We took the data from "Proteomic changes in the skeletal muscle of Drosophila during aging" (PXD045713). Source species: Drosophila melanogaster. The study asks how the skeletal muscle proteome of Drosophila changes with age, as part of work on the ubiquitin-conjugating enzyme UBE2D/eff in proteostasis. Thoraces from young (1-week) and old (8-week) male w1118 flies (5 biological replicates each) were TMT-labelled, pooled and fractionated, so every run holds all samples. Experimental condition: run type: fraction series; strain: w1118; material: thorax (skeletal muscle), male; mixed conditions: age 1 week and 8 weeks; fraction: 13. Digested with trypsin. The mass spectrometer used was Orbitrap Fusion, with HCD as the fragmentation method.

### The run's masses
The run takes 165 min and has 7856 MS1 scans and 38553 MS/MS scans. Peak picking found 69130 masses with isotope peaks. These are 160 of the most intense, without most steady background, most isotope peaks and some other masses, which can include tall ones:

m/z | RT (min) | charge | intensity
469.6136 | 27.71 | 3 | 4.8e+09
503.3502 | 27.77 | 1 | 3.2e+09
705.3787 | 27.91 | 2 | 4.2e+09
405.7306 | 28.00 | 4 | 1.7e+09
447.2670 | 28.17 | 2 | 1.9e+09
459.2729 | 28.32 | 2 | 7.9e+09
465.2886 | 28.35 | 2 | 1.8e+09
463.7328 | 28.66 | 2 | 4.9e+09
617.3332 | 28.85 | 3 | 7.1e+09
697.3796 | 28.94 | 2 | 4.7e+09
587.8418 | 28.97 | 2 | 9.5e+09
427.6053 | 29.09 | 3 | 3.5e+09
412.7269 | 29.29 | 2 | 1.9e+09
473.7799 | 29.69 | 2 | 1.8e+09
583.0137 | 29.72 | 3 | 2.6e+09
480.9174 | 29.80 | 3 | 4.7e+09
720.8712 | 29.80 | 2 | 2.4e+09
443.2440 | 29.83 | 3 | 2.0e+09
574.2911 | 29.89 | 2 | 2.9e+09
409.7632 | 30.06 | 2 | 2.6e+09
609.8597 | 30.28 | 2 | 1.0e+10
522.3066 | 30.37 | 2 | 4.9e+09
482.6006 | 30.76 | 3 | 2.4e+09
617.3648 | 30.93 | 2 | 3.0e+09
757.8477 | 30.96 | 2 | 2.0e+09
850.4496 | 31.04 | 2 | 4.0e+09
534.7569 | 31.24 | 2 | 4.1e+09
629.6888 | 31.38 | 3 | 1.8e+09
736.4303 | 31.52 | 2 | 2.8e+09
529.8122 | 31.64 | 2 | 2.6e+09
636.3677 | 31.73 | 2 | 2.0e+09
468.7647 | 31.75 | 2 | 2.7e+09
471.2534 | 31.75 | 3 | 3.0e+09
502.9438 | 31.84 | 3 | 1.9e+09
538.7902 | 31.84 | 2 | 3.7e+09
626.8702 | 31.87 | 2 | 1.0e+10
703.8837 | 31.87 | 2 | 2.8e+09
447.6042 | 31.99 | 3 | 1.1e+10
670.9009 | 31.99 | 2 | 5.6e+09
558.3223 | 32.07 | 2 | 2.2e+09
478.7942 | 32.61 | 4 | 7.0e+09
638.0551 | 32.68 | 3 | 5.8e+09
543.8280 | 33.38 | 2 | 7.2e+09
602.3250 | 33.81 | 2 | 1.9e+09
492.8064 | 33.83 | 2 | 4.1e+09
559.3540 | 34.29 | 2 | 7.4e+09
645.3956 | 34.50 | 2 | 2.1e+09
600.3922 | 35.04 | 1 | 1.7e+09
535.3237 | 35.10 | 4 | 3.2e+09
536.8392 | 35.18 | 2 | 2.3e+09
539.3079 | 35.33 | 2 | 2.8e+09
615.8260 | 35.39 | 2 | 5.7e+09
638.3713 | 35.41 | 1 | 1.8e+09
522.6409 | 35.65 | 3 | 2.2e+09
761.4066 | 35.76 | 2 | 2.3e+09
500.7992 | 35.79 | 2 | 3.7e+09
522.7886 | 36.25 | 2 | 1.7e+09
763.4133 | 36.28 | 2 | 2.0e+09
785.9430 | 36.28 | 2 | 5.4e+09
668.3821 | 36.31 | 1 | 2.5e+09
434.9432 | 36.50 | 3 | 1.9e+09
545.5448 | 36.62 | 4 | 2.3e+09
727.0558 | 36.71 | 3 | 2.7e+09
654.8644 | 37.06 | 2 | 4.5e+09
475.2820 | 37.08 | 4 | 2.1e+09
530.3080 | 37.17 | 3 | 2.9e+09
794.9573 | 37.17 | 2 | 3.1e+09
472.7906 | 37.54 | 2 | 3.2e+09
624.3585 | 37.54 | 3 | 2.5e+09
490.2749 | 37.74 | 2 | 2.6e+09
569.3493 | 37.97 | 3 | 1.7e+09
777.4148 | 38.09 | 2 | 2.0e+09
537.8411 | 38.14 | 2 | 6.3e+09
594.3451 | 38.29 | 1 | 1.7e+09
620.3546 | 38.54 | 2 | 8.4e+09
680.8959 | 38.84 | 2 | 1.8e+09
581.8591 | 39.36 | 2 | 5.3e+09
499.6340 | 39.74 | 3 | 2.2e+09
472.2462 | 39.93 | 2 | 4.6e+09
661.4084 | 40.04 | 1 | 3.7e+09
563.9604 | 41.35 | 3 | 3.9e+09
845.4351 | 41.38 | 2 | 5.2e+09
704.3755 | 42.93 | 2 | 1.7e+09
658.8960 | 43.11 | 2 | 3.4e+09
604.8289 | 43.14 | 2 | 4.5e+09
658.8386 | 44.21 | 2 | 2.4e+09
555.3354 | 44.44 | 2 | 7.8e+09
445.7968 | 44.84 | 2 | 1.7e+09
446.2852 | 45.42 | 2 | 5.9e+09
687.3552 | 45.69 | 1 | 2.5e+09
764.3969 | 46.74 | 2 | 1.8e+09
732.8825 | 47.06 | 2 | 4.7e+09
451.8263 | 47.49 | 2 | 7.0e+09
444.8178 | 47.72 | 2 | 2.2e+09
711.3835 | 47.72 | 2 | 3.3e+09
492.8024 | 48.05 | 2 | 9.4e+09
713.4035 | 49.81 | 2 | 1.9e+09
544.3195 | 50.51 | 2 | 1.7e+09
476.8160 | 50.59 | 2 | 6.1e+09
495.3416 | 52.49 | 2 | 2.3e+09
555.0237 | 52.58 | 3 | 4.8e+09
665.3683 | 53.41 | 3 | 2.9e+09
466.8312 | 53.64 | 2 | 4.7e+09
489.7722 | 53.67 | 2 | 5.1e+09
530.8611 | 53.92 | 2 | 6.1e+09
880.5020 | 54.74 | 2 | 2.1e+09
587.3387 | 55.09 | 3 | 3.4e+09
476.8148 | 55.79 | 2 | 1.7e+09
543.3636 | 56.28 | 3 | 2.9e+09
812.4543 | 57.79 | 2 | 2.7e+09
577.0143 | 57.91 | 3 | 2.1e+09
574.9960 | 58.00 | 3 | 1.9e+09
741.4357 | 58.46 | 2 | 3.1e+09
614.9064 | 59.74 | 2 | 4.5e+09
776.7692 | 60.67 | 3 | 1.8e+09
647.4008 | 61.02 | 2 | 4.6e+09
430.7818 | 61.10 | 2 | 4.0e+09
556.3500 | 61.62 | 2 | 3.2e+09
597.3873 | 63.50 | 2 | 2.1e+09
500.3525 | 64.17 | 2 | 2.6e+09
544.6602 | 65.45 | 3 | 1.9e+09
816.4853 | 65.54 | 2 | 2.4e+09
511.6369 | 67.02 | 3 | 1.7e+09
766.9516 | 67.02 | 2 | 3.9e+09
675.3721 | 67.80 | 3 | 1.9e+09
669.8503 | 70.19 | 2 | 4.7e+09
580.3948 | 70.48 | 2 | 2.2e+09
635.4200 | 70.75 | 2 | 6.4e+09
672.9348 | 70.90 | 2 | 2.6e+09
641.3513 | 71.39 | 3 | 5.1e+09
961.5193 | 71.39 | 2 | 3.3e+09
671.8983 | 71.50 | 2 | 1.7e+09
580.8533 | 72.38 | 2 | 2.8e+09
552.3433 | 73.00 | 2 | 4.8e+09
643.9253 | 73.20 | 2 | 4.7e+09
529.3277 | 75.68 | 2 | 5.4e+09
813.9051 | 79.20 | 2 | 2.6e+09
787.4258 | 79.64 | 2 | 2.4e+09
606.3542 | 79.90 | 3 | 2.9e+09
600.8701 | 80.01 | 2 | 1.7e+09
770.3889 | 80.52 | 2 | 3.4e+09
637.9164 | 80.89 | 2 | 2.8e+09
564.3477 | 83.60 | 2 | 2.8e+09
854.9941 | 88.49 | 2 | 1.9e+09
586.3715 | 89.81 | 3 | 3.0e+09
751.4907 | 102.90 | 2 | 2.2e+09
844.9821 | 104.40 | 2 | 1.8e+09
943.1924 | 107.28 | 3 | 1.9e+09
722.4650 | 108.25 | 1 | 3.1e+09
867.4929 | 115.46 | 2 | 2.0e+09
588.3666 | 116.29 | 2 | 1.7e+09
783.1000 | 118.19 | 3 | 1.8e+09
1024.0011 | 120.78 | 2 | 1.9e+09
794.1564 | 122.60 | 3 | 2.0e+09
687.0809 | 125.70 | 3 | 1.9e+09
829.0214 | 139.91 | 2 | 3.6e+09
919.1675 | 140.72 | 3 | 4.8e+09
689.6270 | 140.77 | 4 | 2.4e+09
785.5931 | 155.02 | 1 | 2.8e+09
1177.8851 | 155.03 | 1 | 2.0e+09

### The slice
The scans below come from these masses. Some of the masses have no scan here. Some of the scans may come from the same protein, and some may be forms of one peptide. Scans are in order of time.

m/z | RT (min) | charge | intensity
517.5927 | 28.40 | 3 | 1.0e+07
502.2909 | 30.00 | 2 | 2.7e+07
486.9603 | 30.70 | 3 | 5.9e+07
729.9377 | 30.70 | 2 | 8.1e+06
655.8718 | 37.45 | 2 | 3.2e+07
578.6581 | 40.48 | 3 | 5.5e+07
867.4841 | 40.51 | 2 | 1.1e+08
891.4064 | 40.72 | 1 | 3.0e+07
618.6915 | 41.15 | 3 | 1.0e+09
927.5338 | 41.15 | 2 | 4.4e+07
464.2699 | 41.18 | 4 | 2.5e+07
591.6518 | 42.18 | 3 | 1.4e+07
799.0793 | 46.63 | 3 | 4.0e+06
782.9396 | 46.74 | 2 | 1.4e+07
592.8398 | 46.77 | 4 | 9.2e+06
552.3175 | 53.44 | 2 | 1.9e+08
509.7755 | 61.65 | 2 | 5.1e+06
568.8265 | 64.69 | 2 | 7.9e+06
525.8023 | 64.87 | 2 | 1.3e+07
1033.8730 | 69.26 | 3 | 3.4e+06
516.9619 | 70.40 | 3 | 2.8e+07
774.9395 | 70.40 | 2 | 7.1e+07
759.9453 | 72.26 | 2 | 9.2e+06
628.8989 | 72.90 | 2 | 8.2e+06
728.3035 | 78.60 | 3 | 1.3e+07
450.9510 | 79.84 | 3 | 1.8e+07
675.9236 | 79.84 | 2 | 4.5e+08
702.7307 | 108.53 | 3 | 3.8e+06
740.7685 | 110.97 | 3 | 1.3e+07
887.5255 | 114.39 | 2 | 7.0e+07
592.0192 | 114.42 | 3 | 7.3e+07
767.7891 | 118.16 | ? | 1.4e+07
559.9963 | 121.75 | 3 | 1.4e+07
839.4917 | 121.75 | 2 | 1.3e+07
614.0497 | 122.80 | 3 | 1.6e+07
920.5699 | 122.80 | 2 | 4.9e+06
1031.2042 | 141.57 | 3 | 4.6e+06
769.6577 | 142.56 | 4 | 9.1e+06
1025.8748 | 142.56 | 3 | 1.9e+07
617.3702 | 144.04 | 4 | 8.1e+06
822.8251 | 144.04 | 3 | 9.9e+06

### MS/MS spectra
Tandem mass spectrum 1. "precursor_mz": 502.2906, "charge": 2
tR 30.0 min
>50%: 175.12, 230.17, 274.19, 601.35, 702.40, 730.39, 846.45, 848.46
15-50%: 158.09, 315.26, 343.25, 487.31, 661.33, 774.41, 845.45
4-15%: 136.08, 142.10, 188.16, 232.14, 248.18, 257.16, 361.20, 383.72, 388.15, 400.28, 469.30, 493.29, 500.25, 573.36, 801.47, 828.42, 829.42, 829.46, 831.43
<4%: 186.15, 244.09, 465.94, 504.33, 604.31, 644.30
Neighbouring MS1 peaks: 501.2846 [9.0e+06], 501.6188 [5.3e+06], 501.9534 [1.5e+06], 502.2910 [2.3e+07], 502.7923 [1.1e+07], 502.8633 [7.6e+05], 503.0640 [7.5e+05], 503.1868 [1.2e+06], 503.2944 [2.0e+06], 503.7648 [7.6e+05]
Fragment ions: 158.09: y1-NH3+, 175.12: y1+, 230.17: intact tag, 244.09: internal NE, 257.16: y2-NH3+, 274.19: y2+, 315.26: a1+, 343.25: b1+, 388.15: internal GSNE, 400.28: b2+, 469.30: b3-H2O+, 487.31: b3+, 493.29: precursor-H2O++, 500.25: y4-NH3+, 573.36: a4+, 601.35: b4+, 604.31: y5+, 644.30: y6-NH3+, 661.33: y6+, 702.40: a5+, 730.39: b5+, 801.47: a6+, 829.46: b6+
Top candidate: (tmt)-IGSNEVR 0.99

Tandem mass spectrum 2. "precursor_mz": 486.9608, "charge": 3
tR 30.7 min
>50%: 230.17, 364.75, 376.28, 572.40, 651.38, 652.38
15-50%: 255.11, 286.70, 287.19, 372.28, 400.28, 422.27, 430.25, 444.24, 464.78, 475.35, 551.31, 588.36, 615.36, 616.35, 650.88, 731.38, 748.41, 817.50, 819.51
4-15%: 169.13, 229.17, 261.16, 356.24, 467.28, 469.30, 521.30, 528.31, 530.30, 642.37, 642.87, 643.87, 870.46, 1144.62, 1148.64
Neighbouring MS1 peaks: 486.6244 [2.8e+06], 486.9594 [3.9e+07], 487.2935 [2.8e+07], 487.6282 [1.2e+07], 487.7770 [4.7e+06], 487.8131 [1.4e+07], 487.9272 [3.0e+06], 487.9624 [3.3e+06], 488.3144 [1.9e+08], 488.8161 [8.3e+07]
Fragment ions: 230.17: intact tag, 286.70: y3++, 287.19: b1+, 356.24: y4-NH3++, 364.75: y4++, 372.28: a2+, 376.28: y1+, 400.28: b2+, 422.27: y5++, 444.24: b6++, 469.30: b3-H2O+, 475.35: y2+, 521.30: y7-H2O++, 530.30: y7++, 572.40: y3+, 588.36: a4+, 616.35: b4+, 731.38: b5+, 870.46: b6-NH3+
Top candidate: (tmt)-GISEDRPVK(tmt) 0.99

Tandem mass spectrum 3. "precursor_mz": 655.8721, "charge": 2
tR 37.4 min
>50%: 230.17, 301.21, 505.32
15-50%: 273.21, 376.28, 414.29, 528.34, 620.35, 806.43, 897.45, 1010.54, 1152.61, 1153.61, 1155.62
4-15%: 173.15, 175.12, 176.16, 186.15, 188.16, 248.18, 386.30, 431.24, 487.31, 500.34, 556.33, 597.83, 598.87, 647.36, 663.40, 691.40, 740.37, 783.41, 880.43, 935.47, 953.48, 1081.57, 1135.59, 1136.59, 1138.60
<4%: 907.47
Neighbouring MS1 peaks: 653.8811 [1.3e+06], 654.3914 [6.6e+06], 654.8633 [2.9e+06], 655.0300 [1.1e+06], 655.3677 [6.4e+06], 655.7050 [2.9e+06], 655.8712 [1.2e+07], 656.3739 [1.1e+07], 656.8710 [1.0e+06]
Fragment ions: 230.17: intact tag, 273.21: a1+, 301.21: b1+, 376.28: y1+, 386.30: a2+, 414.29: b2+, 487.31: y2-H2O+, 500.34: a3+, 505.32: y2+, 528.34: b3+, 620.35: y3+, 647.36: precursor-NH3++, 663.40: a4+, 691.40: b4+, 783.41: y4+, 806.43: b5+, 880.43: y5-NH3+, 897.45: y5+, 907.47: a6+, 935.47: b6+, 1010.54: y6+
Top candidate: (tmt)-AINYDEK(tmt) 0.99

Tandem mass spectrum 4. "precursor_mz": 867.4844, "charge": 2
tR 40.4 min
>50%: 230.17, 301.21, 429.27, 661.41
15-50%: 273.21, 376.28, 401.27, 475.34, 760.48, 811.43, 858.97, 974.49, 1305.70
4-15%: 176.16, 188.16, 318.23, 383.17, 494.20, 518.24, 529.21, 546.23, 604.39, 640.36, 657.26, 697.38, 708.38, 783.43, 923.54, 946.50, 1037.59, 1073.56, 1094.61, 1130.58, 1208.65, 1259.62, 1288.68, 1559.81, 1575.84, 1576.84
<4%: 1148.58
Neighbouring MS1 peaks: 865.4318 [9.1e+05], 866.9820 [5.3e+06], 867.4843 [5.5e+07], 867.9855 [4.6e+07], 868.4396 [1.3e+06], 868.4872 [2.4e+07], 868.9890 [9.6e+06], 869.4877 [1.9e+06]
Fragment ions: 230.17: intact tag, 273.21: a1+, 301.21: b1+, 376.28: y1+, 383.17: internal PNGN, 401.27: a2+, 429.27: b2+, 475.34: y2+, 546.23: internal PNGNY, 604.39: y3+, 640.36: b4+, 661.41: y4+, 697.38: b5+, 708.38: y11-H2O++, 760.48: y5+, 783.43: a6+, 811.43: b6+, 858.97: precursor-NH3++, 923.54: y6+, 946.50: a7+, 974.49: b7+, 1037.59: y7+, 1073.56: b8+, 1094.61: y8+, 1130.58: b9+, 1208.65: y9+, 1259.62: b10+, 1288.68: y10-NH3+, 1305.70: y10+
Top candidate: (tmt)-AQPNGNYVGEVK(tmt) 0.99

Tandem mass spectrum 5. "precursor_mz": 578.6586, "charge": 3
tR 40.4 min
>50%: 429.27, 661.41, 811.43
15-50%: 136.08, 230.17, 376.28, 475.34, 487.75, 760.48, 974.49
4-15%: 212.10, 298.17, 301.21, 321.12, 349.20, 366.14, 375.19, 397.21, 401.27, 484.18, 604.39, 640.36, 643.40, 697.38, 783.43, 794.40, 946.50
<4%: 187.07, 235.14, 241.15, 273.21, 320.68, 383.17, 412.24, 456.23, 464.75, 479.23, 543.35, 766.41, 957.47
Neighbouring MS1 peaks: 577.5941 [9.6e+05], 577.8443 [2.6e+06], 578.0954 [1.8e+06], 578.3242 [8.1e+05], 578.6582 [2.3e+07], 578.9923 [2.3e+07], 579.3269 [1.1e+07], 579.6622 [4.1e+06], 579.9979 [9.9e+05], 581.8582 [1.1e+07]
The same neutral mass as scan 4, in a different charge state and at about the same time. Shared peaks include that scan's b5+, b6+, b7+, y1+, y2+, y3+, y4+ and y5+.
Fragment ions: 136.08: Y immonium, 187.07: internal GE, 212.10: internal PN, 230.17: intact tag, 273.21: a1+, 301.21: b1+, 376.28: y1+, 383.17: internal PNGN, 401.27: a2+, 412.24: b2-NH3+, 429.27: b2+, 475.34: y2+, 604.39: y3+, 640.36: b4+, 643.40: y4-H2O+, 661.41: y4+, 697.38: b5+, 760.48: y5+, 783.43: a6+, 794.40: b6-NH3+, 811.43: b6+, 946.50: a7+, 957.47: b7-NH3+, 974.49: b7+
Top candidate: (tmt)-AQPNGNYVGEVK(tmt) 0.99

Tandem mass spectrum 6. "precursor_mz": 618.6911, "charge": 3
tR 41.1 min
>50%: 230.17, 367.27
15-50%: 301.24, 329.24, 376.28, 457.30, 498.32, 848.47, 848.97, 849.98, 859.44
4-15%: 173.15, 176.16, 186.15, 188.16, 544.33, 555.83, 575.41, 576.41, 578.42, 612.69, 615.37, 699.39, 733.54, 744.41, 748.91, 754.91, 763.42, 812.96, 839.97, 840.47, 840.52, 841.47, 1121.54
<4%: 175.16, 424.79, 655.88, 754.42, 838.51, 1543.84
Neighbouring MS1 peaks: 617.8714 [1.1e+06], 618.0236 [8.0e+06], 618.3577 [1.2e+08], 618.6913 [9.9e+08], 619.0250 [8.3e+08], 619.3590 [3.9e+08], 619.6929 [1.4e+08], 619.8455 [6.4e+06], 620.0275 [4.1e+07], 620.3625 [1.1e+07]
Fragment ions: 230.17: intact tag, 301.24: a1+, 329.24: b1+, 367.27: y2++, 376.28: y1+, 424.79: y3++, 457.30: b2+, 498.32: y4++, 544.33: b3+, 555.83: y5++, 612.69: precursor-H2O+++, 615.37: b4+, 655.88: y7++, 699.39: y8++, 733.54: y2+, 744.41: b5+, 754.42: y9-H2O++, 754.91: y9-NH3++, 763.42: y9++, 859.44: b6+, 1121.54: b8+
Top candidate: (tmt)-VQSAEDFDK(tmt)K(tmt) 0.99

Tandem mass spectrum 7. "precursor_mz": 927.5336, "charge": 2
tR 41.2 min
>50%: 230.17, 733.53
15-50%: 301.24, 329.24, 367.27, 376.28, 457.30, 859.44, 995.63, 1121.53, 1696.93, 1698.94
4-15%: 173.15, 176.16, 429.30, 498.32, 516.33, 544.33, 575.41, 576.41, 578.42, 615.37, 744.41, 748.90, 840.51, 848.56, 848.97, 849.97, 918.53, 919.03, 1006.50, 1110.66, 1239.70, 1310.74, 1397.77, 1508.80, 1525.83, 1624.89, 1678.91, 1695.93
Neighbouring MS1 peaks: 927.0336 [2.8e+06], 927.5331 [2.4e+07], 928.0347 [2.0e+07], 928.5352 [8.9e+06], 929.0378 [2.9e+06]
The same neutral mass as scan 6, at another charge and at about the same time. Recurring here: scan 6's b2+, b3+, b4+, b5+, b6+, b8+, y1+ and y2+.
Fragment ions: 230.17: intact tag, 301.24: a1+, 329.24: b1+, 376.28: y1+, 429.30: a2+, 457.30: b2+, 516.33: a3+, 544.33: b3+, 615.37: b4+, 733.53: y2+, 744.41: b5+, 848.56: y3+, 859.44: b6+, 918.53: precursor-H2O++, 919.03: precursor-NH3++, 995.63: y4+, 1006.50: b7+, 1110.66: y5+, 1121.53: b8+, 1239.70: y6+, 1310.74: y7+, 1397.77: y8+, 1508.80: y9-NH3+, 1525.83: y9+
Top candidate: (tmt)-VQSAEDFDK(tmt)K(tmt) 0.99

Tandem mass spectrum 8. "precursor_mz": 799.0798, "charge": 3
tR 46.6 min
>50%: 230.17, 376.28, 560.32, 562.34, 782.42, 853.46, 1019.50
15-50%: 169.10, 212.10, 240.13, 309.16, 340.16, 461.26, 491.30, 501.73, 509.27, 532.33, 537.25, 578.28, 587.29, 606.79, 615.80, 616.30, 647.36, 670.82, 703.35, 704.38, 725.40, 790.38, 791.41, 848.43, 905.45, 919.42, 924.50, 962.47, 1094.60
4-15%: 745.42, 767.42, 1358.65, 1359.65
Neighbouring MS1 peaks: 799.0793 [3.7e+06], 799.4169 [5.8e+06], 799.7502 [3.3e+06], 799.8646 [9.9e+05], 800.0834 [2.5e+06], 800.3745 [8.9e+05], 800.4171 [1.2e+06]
Fragment ions: 212.10: internal GGP, 230.17: intact tag, 340.16: internal PGGAG, 376.28: y1+, 461.26: b3+, 491.30: y2+, 532.33: a4+, 560.32: b4+, 562.34: y3+, 647.36: b5+, 704.38: b6+, 725.40: y4+, 782.42: y5+, 791.41: b7+, 848.43: b8+, 853.46: y6+, 905.45: b9+, 924.50: y7+, 962.47: b10+, 1019.50: b11+, 1094.60: y9+, 1358.65: b16+, 1359.65: b16+ 13C
Top candidate: (tmt)-SSGVSGSGGGGPGGAGLAAGYADK(tmt) 0.99

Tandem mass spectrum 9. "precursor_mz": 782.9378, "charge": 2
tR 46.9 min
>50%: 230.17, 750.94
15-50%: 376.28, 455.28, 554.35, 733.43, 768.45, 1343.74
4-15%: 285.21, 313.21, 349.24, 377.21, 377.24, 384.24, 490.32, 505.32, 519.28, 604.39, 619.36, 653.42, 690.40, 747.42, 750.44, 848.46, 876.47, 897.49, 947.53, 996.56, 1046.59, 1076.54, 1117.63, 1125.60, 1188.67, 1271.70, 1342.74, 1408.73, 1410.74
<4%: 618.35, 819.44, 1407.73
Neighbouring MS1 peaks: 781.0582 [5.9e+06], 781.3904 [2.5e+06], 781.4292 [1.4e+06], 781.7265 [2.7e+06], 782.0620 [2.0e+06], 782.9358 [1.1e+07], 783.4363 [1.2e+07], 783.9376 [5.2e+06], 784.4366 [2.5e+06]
Fragment ions: 230.17: intact tag, 376.28: y1+, 377.21: b1+, 384.24: b2-CH4SO+, 455.28: b3-CH4SO+, 505.32: y2+, 519.28: b3+, 554.35: b4-CH4SO+, 604.39: y3+, 618.35: b4+, 653.42: b5-CH4SO+, 733.43: y4+, 750.94: precursor-CH4SO++, 768.45: b6-CH4SO+, 848.46: y5+, 897.49: b7-CH4SO+, 947.53: y6+, 996.56: b8-CH4SO+, 1046.59: y7+, 1117.63: y8+, 1125.60: b9-CH4SO+, 1188.67: y9+
Top candidate: (tmt)-M(ox)AAVVDEVEK(tmt) 0.99

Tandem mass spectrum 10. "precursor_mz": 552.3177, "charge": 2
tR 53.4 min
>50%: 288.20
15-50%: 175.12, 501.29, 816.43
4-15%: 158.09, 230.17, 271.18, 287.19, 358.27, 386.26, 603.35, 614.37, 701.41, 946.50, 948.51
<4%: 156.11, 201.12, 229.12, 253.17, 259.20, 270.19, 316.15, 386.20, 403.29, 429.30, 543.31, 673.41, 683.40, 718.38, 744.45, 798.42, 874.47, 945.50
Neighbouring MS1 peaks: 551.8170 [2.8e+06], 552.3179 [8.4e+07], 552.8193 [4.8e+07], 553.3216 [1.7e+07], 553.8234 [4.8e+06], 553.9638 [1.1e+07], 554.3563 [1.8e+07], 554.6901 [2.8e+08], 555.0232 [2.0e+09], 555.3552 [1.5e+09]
Fragment ions: 158.09: y1-NH3+, 175.12: y1+, 201.12: internal LS, 229.12: internal DL, 230.17: intact tag, 259.20: a1+, 270.19: y2-H2O+, 271.18: y2-NH3+, 287.19: b1+, 288.20: y2+, 316.15: internal DLS, 358.27: a2+, 386.20: y3-NH3+, 386.26: b2+, 501.29: b3+, 543.31: precursor-H2O++, 603.35: y5+, 614.37: b4+, 673.41: a5+, 683.40: b5-H2O+, 701.41: b5+, 718.38: y6+, 798.42: b6-H2O+, 816.43: b6+
Top candidate: (tmt)-GVDLSDLR 0.99

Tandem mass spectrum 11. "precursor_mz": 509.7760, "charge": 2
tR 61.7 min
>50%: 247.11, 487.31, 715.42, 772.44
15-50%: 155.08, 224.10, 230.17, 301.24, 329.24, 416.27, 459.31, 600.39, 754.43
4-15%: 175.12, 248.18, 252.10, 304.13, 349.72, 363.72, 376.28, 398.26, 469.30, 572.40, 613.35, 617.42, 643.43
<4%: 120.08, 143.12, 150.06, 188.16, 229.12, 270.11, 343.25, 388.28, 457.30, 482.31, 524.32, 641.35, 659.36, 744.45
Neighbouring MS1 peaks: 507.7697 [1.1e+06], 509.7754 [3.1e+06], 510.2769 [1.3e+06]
Fragment ions: 150.06: y1+, 155.08: internal GP, 229.12: internal ID, 230.17: intact tag, 247.11: y2+, 270.11: internal DGP, 301.24: a1+, 304.13: y3+, 329.24: b1+, 388.28: a2+, 398.26: b2-H2O+, 416.27: b2+, 459.31: a3+, 469.30: b3-H2O+, 487.31: b3+, 572.40: a4+, 600.39: b4+, 715.42: b5+, 744.45: a6+, 754.43: b6-H2O+, 772.44: b6+
Top candidate: (tmt)-VSAIDGPM 0.99

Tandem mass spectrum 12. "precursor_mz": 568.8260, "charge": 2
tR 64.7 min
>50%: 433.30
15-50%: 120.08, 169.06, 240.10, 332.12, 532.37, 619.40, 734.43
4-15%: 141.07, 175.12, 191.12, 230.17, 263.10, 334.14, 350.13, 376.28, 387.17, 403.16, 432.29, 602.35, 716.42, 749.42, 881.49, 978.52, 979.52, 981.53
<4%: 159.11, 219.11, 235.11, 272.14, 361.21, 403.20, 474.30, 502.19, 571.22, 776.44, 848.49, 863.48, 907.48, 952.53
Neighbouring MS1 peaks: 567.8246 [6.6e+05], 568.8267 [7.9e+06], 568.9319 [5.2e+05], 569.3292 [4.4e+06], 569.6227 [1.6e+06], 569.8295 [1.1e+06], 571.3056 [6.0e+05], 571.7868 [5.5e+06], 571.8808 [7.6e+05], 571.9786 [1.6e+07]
Fragment ions: 120.08: F immonium, 175.12: y1+, 230.17: intact tag, 272.14: y2-NH3+, 361.21: b1+, 474.30: b2+, 602.35: b3+, 749.42: b4+, 776.44: y6+, 848.49: b5+
Top candidate: (tmt)-MLQFVNR 0.90

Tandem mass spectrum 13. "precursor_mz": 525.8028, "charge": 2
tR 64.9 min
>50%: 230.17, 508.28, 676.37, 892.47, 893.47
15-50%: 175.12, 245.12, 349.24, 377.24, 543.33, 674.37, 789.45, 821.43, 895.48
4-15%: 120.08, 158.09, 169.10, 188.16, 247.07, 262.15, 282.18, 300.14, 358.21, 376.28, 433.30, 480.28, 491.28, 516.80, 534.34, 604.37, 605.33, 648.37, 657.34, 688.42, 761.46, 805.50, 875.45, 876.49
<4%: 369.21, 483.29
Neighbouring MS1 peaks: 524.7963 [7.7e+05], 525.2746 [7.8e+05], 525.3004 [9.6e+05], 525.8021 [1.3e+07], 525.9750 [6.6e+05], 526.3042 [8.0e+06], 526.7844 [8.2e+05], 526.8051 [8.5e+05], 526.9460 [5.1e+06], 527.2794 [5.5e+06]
Fragment ions: 120.08: F immonium, 158.09: y1-NH3+, 169.10: internal PA, 175.12: y1+, 230.17: intact tag, 245.12: y2-NH3+, 262.15: y2+, 282.18: internal PAL, 300.14: internal MPA, 349.24: a1+, 358.21: y3-NH3+, 369.21: internal PALS, 377.24: b1+, 480.28: a2+, 508.28: b2+, 516.80: precursor-H2O++, 543.33: y5+, 605.33: b3+, 648.37: a4+, 657.34: y6-NH3+, 674.37: y6+, 676.37: b4+, 761.46: a5+, 789.45: b5+, 876.49: b6+
Top candidate: (tmt)-FMPALSR 0.99

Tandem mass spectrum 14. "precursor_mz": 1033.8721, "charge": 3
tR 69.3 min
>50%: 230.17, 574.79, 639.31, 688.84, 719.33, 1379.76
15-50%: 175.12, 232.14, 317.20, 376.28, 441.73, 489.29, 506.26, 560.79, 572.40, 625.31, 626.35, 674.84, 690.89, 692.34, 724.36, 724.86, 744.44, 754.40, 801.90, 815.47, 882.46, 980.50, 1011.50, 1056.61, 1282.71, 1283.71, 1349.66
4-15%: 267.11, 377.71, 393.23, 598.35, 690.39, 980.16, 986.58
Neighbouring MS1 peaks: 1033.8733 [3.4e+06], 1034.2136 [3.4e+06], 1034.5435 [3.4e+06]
Fragment ions: 175.12: y1+, 230.17: intact tag, 267.11: internal EH, 377.71: b5++, 441.73: b6++, 489.29: b3+, 506.26: b7++, 574.79: b8++, 598.35: a4+, 626.35: b4+, 639.31: b9++, 688.84: b10++, 690.39: y14++, 724.36: b11++, 724.86: b11++ 13C, 744.44: y7+, 754.40: b5+, 815.47: y8+, 882.46: b6+, 1011.50: b7+, 1056.61: y11+, 1282.71: y13+, 1283.71: y13+ 13C, 1379.76: y14+
Top candidate: (tmt)-ATSHQQEHEVAATTPPEAGLAGALSQLR 0.99

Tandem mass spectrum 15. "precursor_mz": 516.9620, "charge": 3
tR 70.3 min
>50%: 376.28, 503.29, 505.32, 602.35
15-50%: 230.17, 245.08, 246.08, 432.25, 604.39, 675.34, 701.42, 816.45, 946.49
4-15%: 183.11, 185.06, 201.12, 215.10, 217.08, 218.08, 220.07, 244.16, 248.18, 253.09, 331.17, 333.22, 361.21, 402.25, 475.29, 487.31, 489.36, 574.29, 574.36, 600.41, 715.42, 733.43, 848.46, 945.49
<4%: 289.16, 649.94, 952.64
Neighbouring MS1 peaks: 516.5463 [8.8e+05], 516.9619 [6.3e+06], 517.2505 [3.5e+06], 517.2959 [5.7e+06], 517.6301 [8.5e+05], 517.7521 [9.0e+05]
Compared with scan 9, this peptide measures about 16.00 Da lighter. The peaks in common include scan 9's y1+, y2+, y3+, y4+ and y5+. Moved by the same mass: that scan's b1+ to 361.21, b3+ to 503.29, b4+ to 602.35.
Fragment ions: 215.10: internal VD, 217.08: internal DE-CO, 230.17: intact tag, 244.16: y2-H2O++, 245.08: internal DE, 333.22: a1+, 361.21: b1+, 376.28: y1+, 432.25: b2+, 475.29: a3+, 487.31: y2-H2O+, 503.29: b3+, 505.32: y2+, 574.36: a4+, 602.35: b4+, 604.39: y3+, 701.42: b5+, 715.42: y4-H2O+, 733.43: y4+, 816.45: b6+, 848.46: y5+, 945.49: b7+, 946.49: b7+ 13C
Top candidate: (tmt)-MAAVVDEVEK(tmt) 0.99

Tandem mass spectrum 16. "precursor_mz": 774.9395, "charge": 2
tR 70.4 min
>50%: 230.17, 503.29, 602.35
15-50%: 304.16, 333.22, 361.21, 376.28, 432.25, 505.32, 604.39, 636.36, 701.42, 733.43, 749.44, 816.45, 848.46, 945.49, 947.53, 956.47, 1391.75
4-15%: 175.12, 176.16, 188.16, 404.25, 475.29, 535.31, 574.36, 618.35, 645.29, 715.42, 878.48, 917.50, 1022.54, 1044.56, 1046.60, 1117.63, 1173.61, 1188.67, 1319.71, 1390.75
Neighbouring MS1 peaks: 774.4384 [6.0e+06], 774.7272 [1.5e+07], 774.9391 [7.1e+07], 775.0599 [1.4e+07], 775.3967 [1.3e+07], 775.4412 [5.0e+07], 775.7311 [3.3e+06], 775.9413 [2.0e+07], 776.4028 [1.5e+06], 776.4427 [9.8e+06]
The same neutral mass as scan 15, at another charge and at about the same time. Recurring here: scan 15's b5+, b6+, b7+, y1+, y2+, y3+, y4+ and y5+.
Fragment ions: 230.17: intact tag, 333.22: a1+, 361.21: b1+, 376.28: y1+, 404.25: a2+, 432.25: b2+, 475.29: a3+, 503.29: b3+, 505.32: y2+, 574.36: a4+, 602.35: b4+, 604.39: y3+, 701.42: b5+, 715.42: y4-H2O+, 733.43: y4+, 816.45: b6+, 848.46: y5+, 917.50: a7+, 945.49: b7+, 947.53: y6+, 1044.56: b8+, 1046.60: y7+, 1117.63: y8+, 1173.61: b9+, 1188.67: y9+
Top candidate: (tmt)-MAAVVDEVEK(tmt) 0.99
Another precursor seems to contribute: (tmt)-FSATIESGATTAPTLPEDER, 3+, precursor 774.73. Ions: 175.12: y1+, 304.16: y2+, 535.31: b3+, 636.36: b4+, 645.29: y5+, 749.44: b5+, 878.48: b6+, 956.47: y8+, 1022.54: b8+

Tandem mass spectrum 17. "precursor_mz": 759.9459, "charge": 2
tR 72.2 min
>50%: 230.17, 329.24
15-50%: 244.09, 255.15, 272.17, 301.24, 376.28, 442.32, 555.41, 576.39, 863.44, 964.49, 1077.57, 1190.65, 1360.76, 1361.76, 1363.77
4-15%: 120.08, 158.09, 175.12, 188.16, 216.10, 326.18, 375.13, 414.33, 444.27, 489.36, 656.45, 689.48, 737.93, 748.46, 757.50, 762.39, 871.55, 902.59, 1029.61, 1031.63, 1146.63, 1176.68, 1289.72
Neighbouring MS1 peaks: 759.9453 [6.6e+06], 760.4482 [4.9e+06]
Fragment ions: 120.08: F immonium, 158.09: y1-NH3+, 175.12: y1+, 216.10: internal TGG, 230.17: intact tag, 255.15: y2-NH3+, 272.17: y2+, 301.24: a1+, 326.18: y3-NH3+, 329.24: b1+, 414.33: a2+, 442.32: b2+, 555.41: b3+, 656.45: b4+, 757.50: b5+, 762.39: y8+, 863.44: y9+, 871.55: b7+, 964.49: y10+, 1029.61: b9+, 1077.57: y11+, 1176.68: b10+, 1190.65: y12+
Top candidate: (tmt)-VILTTGGTGFAPR 0.99

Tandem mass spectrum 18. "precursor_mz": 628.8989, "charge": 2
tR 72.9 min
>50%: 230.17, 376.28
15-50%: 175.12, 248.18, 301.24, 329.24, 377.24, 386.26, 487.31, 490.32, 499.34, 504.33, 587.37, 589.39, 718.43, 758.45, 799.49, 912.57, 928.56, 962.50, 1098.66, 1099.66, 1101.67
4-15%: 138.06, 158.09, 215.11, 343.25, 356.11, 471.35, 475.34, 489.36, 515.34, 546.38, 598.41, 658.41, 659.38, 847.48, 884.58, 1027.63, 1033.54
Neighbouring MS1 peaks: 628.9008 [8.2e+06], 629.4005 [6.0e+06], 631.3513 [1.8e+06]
Fragment ions: 158.09: y1-NH3+, 175.12: y1+, 215.11: y2-NH3+, 230.17: intact tag, 301.24: a1+, 329.24: b1+, 386.26: b2+, 471.35: a3+, 499.34: b3+, 598.41: b4+, 659.38: y7+, 758.45: y8+, 799.49: b7+, 884.58: a8+, 912.57: b8+, 928.56: y10+
Top candidate: (tmt)-VGIVGSGLIGR 0.99

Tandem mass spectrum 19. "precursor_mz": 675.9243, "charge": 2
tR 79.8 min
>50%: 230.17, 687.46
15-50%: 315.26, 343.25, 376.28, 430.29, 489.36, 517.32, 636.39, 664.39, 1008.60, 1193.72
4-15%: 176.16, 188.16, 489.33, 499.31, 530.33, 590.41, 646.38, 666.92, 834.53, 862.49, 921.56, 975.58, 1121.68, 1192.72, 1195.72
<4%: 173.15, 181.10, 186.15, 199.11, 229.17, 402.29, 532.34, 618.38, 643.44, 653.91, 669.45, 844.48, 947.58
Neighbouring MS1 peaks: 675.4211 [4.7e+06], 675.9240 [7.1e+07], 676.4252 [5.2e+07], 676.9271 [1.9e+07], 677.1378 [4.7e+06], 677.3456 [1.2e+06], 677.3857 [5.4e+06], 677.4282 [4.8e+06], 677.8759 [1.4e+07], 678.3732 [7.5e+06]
Fragment ions: 181.10: internal PT-H2O, 199.11: internal PT, 230.17: intact tag, 315.26: a1+, 343.25: b1+, 376.28: y1+, 402.29: a2+, 430.29: b2+, 489.33: a3+, 489.36: y2+, 499.31: b3-H2O+, 517.32: b3+, 590.41: y3+, 636.39: a4+, 646.38: b4-H2O+, 664.39: b4+, 666.92: precursor-H2O++, 669.45: y4-H2O+, 687.46: y4+, 834.53: y5+, 844.48: b6-H2O+, 862.49: b6+, 921.56: y6+, 947.58: a7+, 975.58: b7+, 1008.60: y7+
Top candidate: (tmt)-ISSFPTIK(tmt) 0.99

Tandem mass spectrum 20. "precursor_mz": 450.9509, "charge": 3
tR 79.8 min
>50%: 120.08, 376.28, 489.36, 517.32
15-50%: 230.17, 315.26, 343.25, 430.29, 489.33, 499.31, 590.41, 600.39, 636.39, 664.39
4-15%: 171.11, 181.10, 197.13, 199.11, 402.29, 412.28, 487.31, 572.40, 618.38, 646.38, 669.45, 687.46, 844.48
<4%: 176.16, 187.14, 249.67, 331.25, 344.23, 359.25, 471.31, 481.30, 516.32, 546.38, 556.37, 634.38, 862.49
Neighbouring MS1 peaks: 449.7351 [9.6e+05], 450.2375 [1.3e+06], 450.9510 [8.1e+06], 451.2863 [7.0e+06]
The same neutral mass as scan 19, at another charge and at about the same time. Shared peaks include scan 19's b2+, b3+, b4+, b6+, y1+, y2+, y3+ and y4+.
Fragment ions: 120.08: F immonium, 171.11: internal PT-CO, 181.10: internal PT-H2O, 199.11: internal PT, 230.17: intact tag, 315.26: a1+, 343.25: b1+, 344.23: y4++, 359.25: y1-NH3+, 376.28: y1+, 402.29: a2+, 412.28: b2-H2O+, 430.29: b2+, 489.33: a3+, 489.36: y2+, 499.31: b3-H2O+, 517.32: b3+, 572.40: y3-H2O+, 590.41: y3+, 636.39: a4+, 646.38: b4-H2O+, 664.39: b4+, 669.45: y4-H2O+, 687.46: y4+, 844.48: b6-H2O+, 862.49: b6+
Top candidate: (tmt)-ISSFPTIK(tmt) 0.99

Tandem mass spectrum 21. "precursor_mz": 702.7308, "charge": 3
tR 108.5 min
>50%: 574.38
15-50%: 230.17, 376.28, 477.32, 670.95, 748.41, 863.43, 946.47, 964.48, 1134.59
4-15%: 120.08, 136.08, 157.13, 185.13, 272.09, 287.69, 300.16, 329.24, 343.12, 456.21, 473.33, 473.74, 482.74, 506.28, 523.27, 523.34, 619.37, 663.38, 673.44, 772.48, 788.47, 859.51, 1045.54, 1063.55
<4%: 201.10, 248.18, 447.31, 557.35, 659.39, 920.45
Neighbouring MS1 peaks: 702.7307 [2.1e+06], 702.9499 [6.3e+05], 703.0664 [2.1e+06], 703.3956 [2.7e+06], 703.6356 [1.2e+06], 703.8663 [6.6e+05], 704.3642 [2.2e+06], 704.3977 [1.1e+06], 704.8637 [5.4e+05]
Fragment ions: 120.08: F immonium, 157.13: internal AI-CO, 185.13: internal AI, 230.17: intact tag, 287.69: y3++, 300.16: internal IAD, 376.28: y1+, 477.32: y2+, 506.28: b2+, 557.35: y3-NH3+, 574.38: y3+, 619.37: b3+, 673.44: y4+, 748.41: b4+, 788.47: y5+, 859.51: y6+, 863.43: b5+, 946.47: b6-H2O+, 964.48: b6+, 1045.54: b7-H2O+, 1063.55: b7+, 1134.59: b8+
Top candidate: (tmt)-FELEDTVAIADVPTK(tmt) 0.99

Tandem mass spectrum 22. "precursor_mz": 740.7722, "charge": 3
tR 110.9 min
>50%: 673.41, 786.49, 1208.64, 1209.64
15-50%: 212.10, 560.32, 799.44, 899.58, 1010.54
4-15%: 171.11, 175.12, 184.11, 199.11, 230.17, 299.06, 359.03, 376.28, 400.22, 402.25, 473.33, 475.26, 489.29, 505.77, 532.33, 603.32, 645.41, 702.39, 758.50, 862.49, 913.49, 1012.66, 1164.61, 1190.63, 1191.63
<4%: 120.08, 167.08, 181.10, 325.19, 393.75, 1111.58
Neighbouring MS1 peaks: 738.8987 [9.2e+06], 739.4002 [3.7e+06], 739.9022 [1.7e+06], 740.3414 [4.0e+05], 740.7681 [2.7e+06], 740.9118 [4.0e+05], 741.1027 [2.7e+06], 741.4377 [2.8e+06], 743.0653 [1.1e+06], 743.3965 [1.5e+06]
Fragment ions: 171.11: internal PT-CO, 175.12: y1+, 181.10: internal PT-H2O, 184.11: internal PN-CO, 199.11: internal PT, 212.10: internal PN, 230.17: intact tag, 325.19: internal PVQ, 400.22: y7++, 402.25: b2+, 475.26: y4+, 489.29: b3+, 505.77: y9++, 532.33: a4+, 560.32: b4+, 603.32: y5+, 645.41: a5+, 673.41: b5+, 702.39: y6+, 758.50: a6+, 786.49: b6+, 799.44: y7+, 899.58: b7+, 913.49: y8+, 1010.54: y9+, 1012.66: b8+, 1111.58: y10+, 1190.63: y11-H2O+, 1191.63: y11-H2O+ 13C, 1208.64: y11+, 1209.64: y11+ 13C
Top candidate: (tmt)-TASALLLLPTPNPVQTQAR 0.99

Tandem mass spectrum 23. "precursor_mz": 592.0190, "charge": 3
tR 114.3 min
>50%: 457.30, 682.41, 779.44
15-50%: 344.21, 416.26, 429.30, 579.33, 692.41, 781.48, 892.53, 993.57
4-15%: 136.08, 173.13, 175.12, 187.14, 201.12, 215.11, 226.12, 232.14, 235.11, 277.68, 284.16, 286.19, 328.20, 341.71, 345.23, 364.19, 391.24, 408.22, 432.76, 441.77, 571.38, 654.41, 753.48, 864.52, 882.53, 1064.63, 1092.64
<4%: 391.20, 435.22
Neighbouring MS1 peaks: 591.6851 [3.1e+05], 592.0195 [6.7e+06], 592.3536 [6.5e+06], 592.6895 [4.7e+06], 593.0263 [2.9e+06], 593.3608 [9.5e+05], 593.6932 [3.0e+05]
Fragment ions: 136.08: Y immonium, 173.13: internal VT-CO, 175.12: y1+, 201.12: internal VT, 215.11: y2-NH3+, 226.12: internal PQ, 232.14: y2+, 235.11: internal YA, 328.20: y3-NH3+, 344.21: b1+, 345.23: y3+, 364.19: internal SLY, 416.26: y4+, 429.30: a2+, 435.22: internal SLYA, 457.30: b2+, 579.33: y5+, 654.41: a4+, 682.41: b4+, 692.41: y6+, 753.48: a5+, 779.44: y7+, 781.48: b5+, 864.52: b6-H2O+, 882.53: b6+, 892.53: y8+, 993.57: y9+, 1064.63: b8-H2O+, 1092.64: y10+
Top candidate: (tmt)-NIPQVTLSLYALGR 0.99

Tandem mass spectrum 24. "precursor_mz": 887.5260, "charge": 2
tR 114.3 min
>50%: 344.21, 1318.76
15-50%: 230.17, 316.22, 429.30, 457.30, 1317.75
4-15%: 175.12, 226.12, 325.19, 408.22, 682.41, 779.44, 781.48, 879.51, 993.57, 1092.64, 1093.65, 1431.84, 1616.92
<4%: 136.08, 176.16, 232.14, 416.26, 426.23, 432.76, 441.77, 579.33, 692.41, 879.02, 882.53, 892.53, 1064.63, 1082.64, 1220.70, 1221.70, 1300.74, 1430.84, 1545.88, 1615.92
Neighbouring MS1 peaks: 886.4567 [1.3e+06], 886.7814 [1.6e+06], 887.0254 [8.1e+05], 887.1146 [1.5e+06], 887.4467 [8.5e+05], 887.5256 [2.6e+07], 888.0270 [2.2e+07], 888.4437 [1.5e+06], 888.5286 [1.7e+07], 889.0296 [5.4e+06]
Same neutral mass as scan 23, in a different charge state and at about the same time. Recurring here: that scan's y2+, y4+, y5+, y6+, y7+, y8+, y9+ and y10+.
Fragment ions: 136.08: Y immonium, 175.12: y1+, 226.12: internal PQ, 230.17: intact tag, 232.14: y2+, 316.22: a1+, 325.19: internal PQV, 344.21: b1+, 416.26: y4+, 426.23: internal PQVT, 429.30: a2+, 457.30: b2+, 579.33: y5+, 682.41: b4+, 692.41: y6+, 779.44: y7+, 781.48: b5+, 879.02: precursor-NH3++, 879.51: precursor-NH3++ 13C, 882.53: b6+, 892.53: y8+, 993.57: y9+, 1064.63: b8-H2O+, 1082.64: b8+, 1092.64: y10+, 1093.65: y10+ 13C, 1220.70: y11+, 1221.70: y11+ 13C, 1317.75: y12+, 1318.76: y12+ 13C, 1430.84: y13+, 1431.84: y13+ 13C
Top candidate: (tmt)-NIPQVTLSLYALGR 0.99

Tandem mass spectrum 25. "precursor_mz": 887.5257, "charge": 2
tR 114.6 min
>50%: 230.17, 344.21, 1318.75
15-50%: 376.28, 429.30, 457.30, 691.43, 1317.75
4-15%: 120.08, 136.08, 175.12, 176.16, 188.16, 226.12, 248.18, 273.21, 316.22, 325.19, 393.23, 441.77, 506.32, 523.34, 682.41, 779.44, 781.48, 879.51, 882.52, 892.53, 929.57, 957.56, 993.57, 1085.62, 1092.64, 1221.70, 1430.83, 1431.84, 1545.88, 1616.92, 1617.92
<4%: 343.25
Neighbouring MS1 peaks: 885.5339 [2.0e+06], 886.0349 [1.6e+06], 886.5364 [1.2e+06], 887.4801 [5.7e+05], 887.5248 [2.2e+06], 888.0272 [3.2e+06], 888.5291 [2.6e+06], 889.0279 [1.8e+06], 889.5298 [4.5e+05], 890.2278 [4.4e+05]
Same precursor as scan 24 and at about the same time. Shared peaks include scan 24's b6+, y1+, y7+, y8+, y9+, y10+, y12+ and y13+.
Fragment ions: 136.08: Y immonium, 175.12: y1+, 226.12: internal PQ, 230.17: intact tag, 316.22: a1+, 325.19: internal PQV, 344.21: b1+, 429.30: a2+, 457.30: b2+, 682.41: b4+, 779.44: y7+, 781.48: b5+, 882.52: b6+, 892.53: y8+, 993.57: y9+, 1092.64: y10+, 1317.75: y12+, 1318.75: y12+ 13C, 1430.83: y13+, 1431.84: y13+ 13C
Top candidate: (tmt)-NIPQVTLSLYALGR 0.99

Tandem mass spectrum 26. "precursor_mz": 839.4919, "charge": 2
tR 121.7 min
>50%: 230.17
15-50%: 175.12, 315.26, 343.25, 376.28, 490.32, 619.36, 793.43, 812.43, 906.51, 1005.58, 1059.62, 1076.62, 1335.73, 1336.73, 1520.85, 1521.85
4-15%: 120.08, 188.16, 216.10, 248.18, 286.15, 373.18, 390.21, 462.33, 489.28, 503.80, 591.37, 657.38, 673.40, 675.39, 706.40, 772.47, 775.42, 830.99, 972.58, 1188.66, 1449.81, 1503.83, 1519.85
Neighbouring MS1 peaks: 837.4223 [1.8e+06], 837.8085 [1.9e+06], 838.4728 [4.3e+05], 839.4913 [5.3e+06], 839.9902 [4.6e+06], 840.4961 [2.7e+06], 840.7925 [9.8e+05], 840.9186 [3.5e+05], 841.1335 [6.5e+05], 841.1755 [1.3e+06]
Fragment ions: 120.08: F immonium, 175.12: y1+, 216.10: internal SQ, 230.17: intact tag, 286.15: y2-NH3+, 315.26: a1+, 343.25: b1+, 373.18: y3-NH3+, 390.21: y3+, 462.33: a2+, 489.28: y4+, 490.32: b2+, 591.37: a3+, 619.36: b3+, 673.40: y6+, 706.40: b4+, 772.47: y7+, 775.42: b5-H2O+, 793.43: b5+, 906.51: b6+, 972.58: y9+, 1005.58: b7+, 1059.62: y10+, 1076.62: b8+, 1188.66: y11+, 1335.73: y12+, 1336.73: y12+ 13C
Top candidate: (tmt)-LFESSLVAIVSQR 0.99

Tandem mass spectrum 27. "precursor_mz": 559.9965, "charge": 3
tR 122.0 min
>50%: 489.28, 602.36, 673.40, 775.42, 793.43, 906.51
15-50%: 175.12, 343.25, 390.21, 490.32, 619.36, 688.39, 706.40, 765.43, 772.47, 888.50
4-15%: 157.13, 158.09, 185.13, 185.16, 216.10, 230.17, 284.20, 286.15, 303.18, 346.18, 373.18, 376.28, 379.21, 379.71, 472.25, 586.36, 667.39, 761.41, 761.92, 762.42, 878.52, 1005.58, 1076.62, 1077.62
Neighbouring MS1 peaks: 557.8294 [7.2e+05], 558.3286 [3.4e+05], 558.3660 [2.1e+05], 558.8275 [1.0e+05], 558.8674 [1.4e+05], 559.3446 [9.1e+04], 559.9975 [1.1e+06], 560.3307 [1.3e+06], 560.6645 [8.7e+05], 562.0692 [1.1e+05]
The same neutral mass as scan 26, in a different charge state and at about the same time. Recurring here: that scan's b6+, b7+, b8+, y1+, y3+, y4+, y6+ and y7+.
Fragment ions: 157.13: internal AI-CO, 158.09: y1-NH3+, 175.12: y1+, 185.13: internal AI, 216.10: internal SQ, 230.17: intact tag, 284.20: internal LVA, 286.15: y2-NH3+, 303.18: y2+, 343.25: b1+, 373.18: y3-NH3+, 390.21: y3+, 472.25: y4-NH3+, 489.28: y4+, 490.32: b2+, 602.36: y5+, 619.36: b3+, 673.40: y6+, 688.39: b4-H2O+, 706.40: b4+, 765.43: a5+, 772.47: y7+, 775.42: b5-H2O+, 793.43: b5+, 878.52: a6+, 888.50: b6-H2O+, 906.51: b6+, 1005.58: b7+, 1076.62: b8+
Top candidate: (tmt)-LFESSLVAIVSQR 0.99

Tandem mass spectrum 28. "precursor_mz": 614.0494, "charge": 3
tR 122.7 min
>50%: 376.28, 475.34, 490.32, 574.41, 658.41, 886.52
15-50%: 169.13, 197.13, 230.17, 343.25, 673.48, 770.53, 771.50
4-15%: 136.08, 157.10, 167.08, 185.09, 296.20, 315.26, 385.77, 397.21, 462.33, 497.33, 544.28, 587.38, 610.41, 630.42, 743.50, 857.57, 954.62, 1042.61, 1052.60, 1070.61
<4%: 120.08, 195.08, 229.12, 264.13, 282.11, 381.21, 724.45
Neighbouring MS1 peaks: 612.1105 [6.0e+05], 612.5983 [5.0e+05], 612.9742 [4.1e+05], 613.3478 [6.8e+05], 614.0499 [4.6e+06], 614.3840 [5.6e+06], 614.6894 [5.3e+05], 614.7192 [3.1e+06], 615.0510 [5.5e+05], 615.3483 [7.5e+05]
Fragment ions: 120.08: F immonium, 157.10: internal PS-CO, 167.08: internal PS-H2O, 169.13: internal PV-CO, 185.09: internal PS, 197.13: internal PV, 229.12: internal LD, 230.17: intact tag, 296.20: internal PVV, 315.26: a1+, 343.25: b1+, 376.28: y1+, 381.21: internal PSPV, 385.77: y5++, 397.21: internal PALD, 462.33: a2+, 475.34: y2+, 490.32: b2+, 574.41: y3+, 587.38: b3+, 630.42: a4+, 658.41: b4+, 673.48: y4+, 743.50: a5+, 770.53: y5+, 771.50: b5+, 857.57: y6+, 886.52: b6+, 954.62: y7+, 1042.61: a8+, 1052.60: b8-H2O+, 1070.61: b8+
Top candidate: (tmt)-IFPALDPSPVVVK(tmt) 0.99

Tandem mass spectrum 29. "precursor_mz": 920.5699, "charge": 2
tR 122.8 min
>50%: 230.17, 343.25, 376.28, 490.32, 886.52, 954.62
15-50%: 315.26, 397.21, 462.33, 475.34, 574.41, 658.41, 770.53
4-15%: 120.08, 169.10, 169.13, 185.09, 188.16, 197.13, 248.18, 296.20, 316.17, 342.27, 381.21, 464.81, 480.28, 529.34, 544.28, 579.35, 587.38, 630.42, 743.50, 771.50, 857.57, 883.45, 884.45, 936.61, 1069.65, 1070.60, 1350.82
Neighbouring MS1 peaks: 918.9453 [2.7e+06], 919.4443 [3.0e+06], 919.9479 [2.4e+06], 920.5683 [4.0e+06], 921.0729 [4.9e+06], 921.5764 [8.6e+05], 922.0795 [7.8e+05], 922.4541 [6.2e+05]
The same neutral mass as scan 28, at another charge and at about the same time. Shared peaks include that scan's b6+, b8+, y1+, y2+, y3+, y5+, y6+ and y7+.
Fragment ions: 120.08: F immonium, 169.10: internal PA, 169.13: internal PV-CO, 185.09: internal PS, 197.13: internal PV, 230.17: intact tag, 296.20: internal PVV, 315.26: a1+, 316.17: internal FPA, 343.25: b1+, 376.28: y1+, 381.21: internal PSPV, 397.21: internal PALD, 462.33: a2+, 475.34: y2+, 480.28: internal PSPVV, 490.32: b2+, 574.41: y3+, 579.35: internal PSPVVV, 587.38: b3+, 630.42: a4+, 658.41: b4+, 743.50: a5+, 770.53: y5+, 771.50: b5+, 857.57: y6+, 886.52: b6+, 936.61: y7-H2O+, 954.62: y7+, 1069.65: y8+, 1070.60: b8+, 1350.82: y11+
Top candidate: (tmt)-IFPALDPSPVVVK(tmt) 0.99

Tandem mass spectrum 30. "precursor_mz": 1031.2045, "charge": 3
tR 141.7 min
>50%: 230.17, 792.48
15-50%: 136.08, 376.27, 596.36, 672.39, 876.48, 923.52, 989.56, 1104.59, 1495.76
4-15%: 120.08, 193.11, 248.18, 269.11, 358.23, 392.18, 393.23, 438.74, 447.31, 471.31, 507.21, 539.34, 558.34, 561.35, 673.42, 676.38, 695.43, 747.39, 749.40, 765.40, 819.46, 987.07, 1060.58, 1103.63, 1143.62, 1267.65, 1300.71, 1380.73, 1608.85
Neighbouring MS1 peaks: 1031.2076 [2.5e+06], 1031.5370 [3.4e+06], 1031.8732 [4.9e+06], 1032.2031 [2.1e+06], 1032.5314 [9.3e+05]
Fragment ions: 120.08: F immonium, 136.08: Y immonium, 230.17: intact tag, 269.11: internal HM, 358.23: b1+, 376.27: y1+, 392.18: internal LDY, 471.31: b2+, 507.21: internal DYID, 539.34: y2+, 558.34: b3+, 596.36: y3+, 672.39: b4+, 695.43: y4+, 792.48: y5+, 819.46: b5+, 876.48: b6+, 923.52: y6+, 989.56: b7+, 1060.58: y7+, 1104.59: b8+, 1143.62: y8-CH4SO+, 1267.65: b9+, 1380.73: b10+, 1495.76: b11+, 1608.85: b12+
Top candidate: (tmt)-QLSNFGLDYIDLYLM(ox)HMPVGYK(tmt) 0.99

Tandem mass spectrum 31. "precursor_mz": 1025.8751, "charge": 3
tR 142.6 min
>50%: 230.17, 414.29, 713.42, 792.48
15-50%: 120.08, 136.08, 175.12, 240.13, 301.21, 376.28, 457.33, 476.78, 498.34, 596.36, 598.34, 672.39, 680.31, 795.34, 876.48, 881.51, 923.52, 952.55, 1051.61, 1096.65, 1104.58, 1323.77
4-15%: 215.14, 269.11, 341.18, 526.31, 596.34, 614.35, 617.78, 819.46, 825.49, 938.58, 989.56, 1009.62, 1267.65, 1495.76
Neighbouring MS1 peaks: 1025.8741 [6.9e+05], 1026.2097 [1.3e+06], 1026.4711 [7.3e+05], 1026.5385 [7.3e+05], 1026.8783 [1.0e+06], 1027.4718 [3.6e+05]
Against scan 30, the neutral mass is about 15.99 Da lighter. Recurring here: that scan's b7+, b8+, b9+, b11+, y1+, y3+, y5+ and y6+.
Fragment ions: 120.08: F immonium, 136.08: Y immonium, 230.17: intact tag, 376.28: y1+, 596.36: y3+, 672.39: b4+, 792.48: y5+, 819.46: b5+, 876.48: b6+, 923.52: y6+, 989.56: b7+, 1104.58: b8+, 1267.65: b9+, 1495.76: b11+
Top candidate: (tmt)-QLSNFGLDYIDLYLMHMPVGYK(tmt) 0.99

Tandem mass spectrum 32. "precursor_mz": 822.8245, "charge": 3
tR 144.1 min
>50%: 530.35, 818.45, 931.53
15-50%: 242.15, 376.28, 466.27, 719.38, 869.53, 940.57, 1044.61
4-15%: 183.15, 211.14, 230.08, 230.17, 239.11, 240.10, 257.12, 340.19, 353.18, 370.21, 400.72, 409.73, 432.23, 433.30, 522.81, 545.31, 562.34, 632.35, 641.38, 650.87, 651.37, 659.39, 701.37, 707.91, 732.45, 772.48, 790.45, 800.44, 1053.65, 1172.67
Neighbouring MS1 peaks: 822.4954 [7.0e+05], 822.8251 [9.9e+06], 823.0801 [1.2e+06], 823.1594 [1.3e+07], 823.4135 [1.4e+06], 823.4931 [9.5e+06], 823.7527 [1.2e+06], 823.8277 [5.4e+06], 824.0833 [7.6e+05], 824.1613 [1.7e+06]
Fragment ions: 183.15: internal PL-CO, 211.14: internal PL, 230.17: intact tag, 242.15: internal LQ, 257.12: internal QQ, 340.19: internal PLE, 370.21: internal LQQ, 376.28: y1+, 432.23: b2+, 433.30: y2+, 530.35: y3+, 545.31: b3+, 632.35: b4+, 641.38: y4-H2O+, 659.39: y4+, 701.37: b5-H2O+, 719.38: b5+, 772.48: y5+, 790.45: a6+, 800.44: b6-H2O+, 818.45: b6+, 869.53: y6+, 931.53: b7+, 940.57: y7+, 1044.61: b8+, 1053.65: y8+, 1172.67: b9+
Top candidate: (tmt)-SDLSSVILQQLIAPLEPGK(tmt) 0.99

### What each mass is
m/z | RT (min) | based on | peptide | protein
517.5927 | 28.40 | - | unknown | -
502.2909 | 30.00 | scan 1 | (tmt)-IGSNEVR | poe
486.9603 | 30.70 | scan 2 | (tmt)-GISEDRPVK(tmt) | poe
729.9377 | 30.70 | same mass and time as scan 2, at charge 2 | (tmt)-GISEDRPVK(tmt) | poe
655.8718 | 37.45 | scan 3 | (tmt)-AINYDEK(tmt) | poe
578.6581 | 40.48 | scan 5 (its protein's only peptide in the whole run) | (tmt)-AQPNGNYVGEVK(tmt) | Wbp2 (rests on one peptide)
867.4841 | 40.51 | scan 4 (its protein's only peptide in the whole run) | (tmt)-AQPNGNYVGEVK(tmt) | Wbp2 (rests on one peptide)
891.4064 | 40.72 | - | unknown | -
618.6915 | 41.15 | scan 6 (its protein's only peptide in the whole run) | (tmt)-VQSAEDFDK(tmt)K(tmt) | GEO01508p1 (Q9W022) (rests on one peptide)
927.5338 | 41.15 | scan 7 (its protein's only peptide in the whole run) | (tmt)-VQSAEDFDK(tmt)K(tmt) | GEO01508p1 (Q9W022) (rests on one peptide)
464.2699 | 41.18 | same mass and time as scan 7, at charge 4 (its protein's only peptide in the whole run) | (tmt)-VQSAEDFDK(tmt)K(tmt) | GEO01508p1 (Q9W022) (rests on one peptide)
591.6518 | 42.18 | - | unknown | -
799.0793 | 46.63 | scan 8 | (tmt)-SSGVSGSGGGGPGGAGLAAGYADK(tmt) | swm
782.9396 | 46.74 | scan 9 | (tmt)-M(ox)AAVVDEVEK(tmt) | Scox
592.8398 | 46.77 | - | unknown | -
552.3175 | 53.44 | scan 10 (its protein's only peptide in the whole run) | (tmt)-GVDLSDLR | Desat1 (rests on one peptide)
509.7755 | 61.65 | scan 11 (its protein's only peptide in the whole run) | (tmt)-VSAIDGPM | Phosphatidylinositol-4,5-bisphosphate 4-phosphatase (Q9VT69) (rests on one peptide)
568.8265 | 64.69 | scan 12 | (tmt)-MLQFVNR | poe
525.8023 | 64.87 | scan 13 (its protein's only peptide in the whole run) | (tmt)-FMPALSR | c12.2 (rests on one peptide)
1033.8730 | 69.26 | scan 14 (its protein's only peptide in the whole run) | (tmt)-ATSHQQEHEVAATTPPEAGLAGALSQLR | Gyg (rests on one peptide)
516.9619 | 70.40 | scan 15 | (tmt)-MAAVVDEVEK(tmt) | Scox
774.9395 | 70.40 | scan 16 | (tmt)-MAAVVDEVEK(tmt) | Scox
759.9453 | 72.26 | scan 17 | (tmt)-VILTTGGTGFAPR | cin
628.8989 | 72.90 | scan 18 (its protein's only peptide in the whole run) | (tmt)-VGIVGSGLIGR | Had1 (rests on one peptide)
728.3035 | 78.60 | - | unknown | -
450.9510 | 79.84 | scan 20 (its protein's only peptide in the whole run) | (tmt)-ISSFPTIK(tmt) | Pdi (rests on one peptide)
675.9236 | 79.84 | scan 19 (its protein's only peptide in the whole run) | (tmt)-ISSFPTIK(tmt) | Pdi (rests on one peptide)
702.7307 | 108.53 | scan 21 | (tmt)-FELEDTVAIADVPTK(tmt) | swm
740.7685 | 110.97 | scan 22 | (tmt)-TASALLLLPTPNPVQTQAR | poe
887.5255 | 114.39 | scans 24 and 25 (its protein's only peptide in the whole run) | (tmt)-NIPQVTLSLYALGR | GH21596p (Q9I7J0) (rests on one peptide)
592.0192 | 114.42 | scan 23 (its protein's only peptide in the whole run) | (tmt)-NIPQVTLSLYALGR | GH21596p (Q9I7J0) (rests on one peptide)
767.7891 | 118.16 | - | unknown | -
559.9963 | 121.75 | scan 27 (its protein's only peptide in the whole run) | (tmt)-LFESSLVAIVSQR | Atg18a (rests on one peptide)
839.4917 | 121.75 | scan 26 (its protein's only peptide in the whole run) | (tmt)-LFESSLVAIVSQR | Atg18a (rests on one peptide)
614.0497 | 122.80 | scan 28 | (tmt)-IFPALDPSPVVVK(tmt) | cin
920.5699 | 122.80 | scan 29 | (tmt)-IFPALDPSPVVVK(tmt) | cin
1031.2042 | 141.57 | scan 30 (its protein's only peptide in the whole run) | (tmt)-QLSNFGLDYIDLYLM(ox)HMPVGYK(tmt) | Ar2 (rests on one peptide)
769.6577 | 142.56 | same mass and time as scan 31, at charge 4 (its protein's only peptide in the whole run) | (tmt)-QLSNFGLDYIDLYLMHMPVGYK(tmt) | Ar2 (rests on one peptide)
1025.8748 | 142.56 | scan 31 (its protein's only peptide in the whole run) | (tmt)-QLSNFGLDYIDLYLMHMPVGYK(tmt) | Ar2 (rests on one peptide)
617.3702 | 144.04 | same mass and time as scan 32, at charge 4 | (tmt)-SDLSSVILQQLIAPLEPGK(tmt) | poe
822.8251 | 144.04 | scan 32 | (tmt)-SDLSSVILQQLIAPLEPGK(tmt) | poe

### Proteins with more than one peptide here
- Scans 1, 2, 3, 12, 22 and 32: 6 peptides of Protein purity of essence (poe, Q9VLT5). These scans cover residues 177-195, 844-852, 1478-1484, 1865-1871, 2655-2673 and 3822-3828 of its 5322 residues.
- Scans 8 and 21: 2 peptides of Zinc finger protein swm (swm, Q9VIV2). These scans cover residues 204-227 and 525-539 of its 1062 residues.
- Scans 17, 28 and 29: 2 peptides of Molybdenum cofactor synthesis protein cinnamon (cin, P39205). These scans cover residues 68-80 and 336-348 of its 601 residues.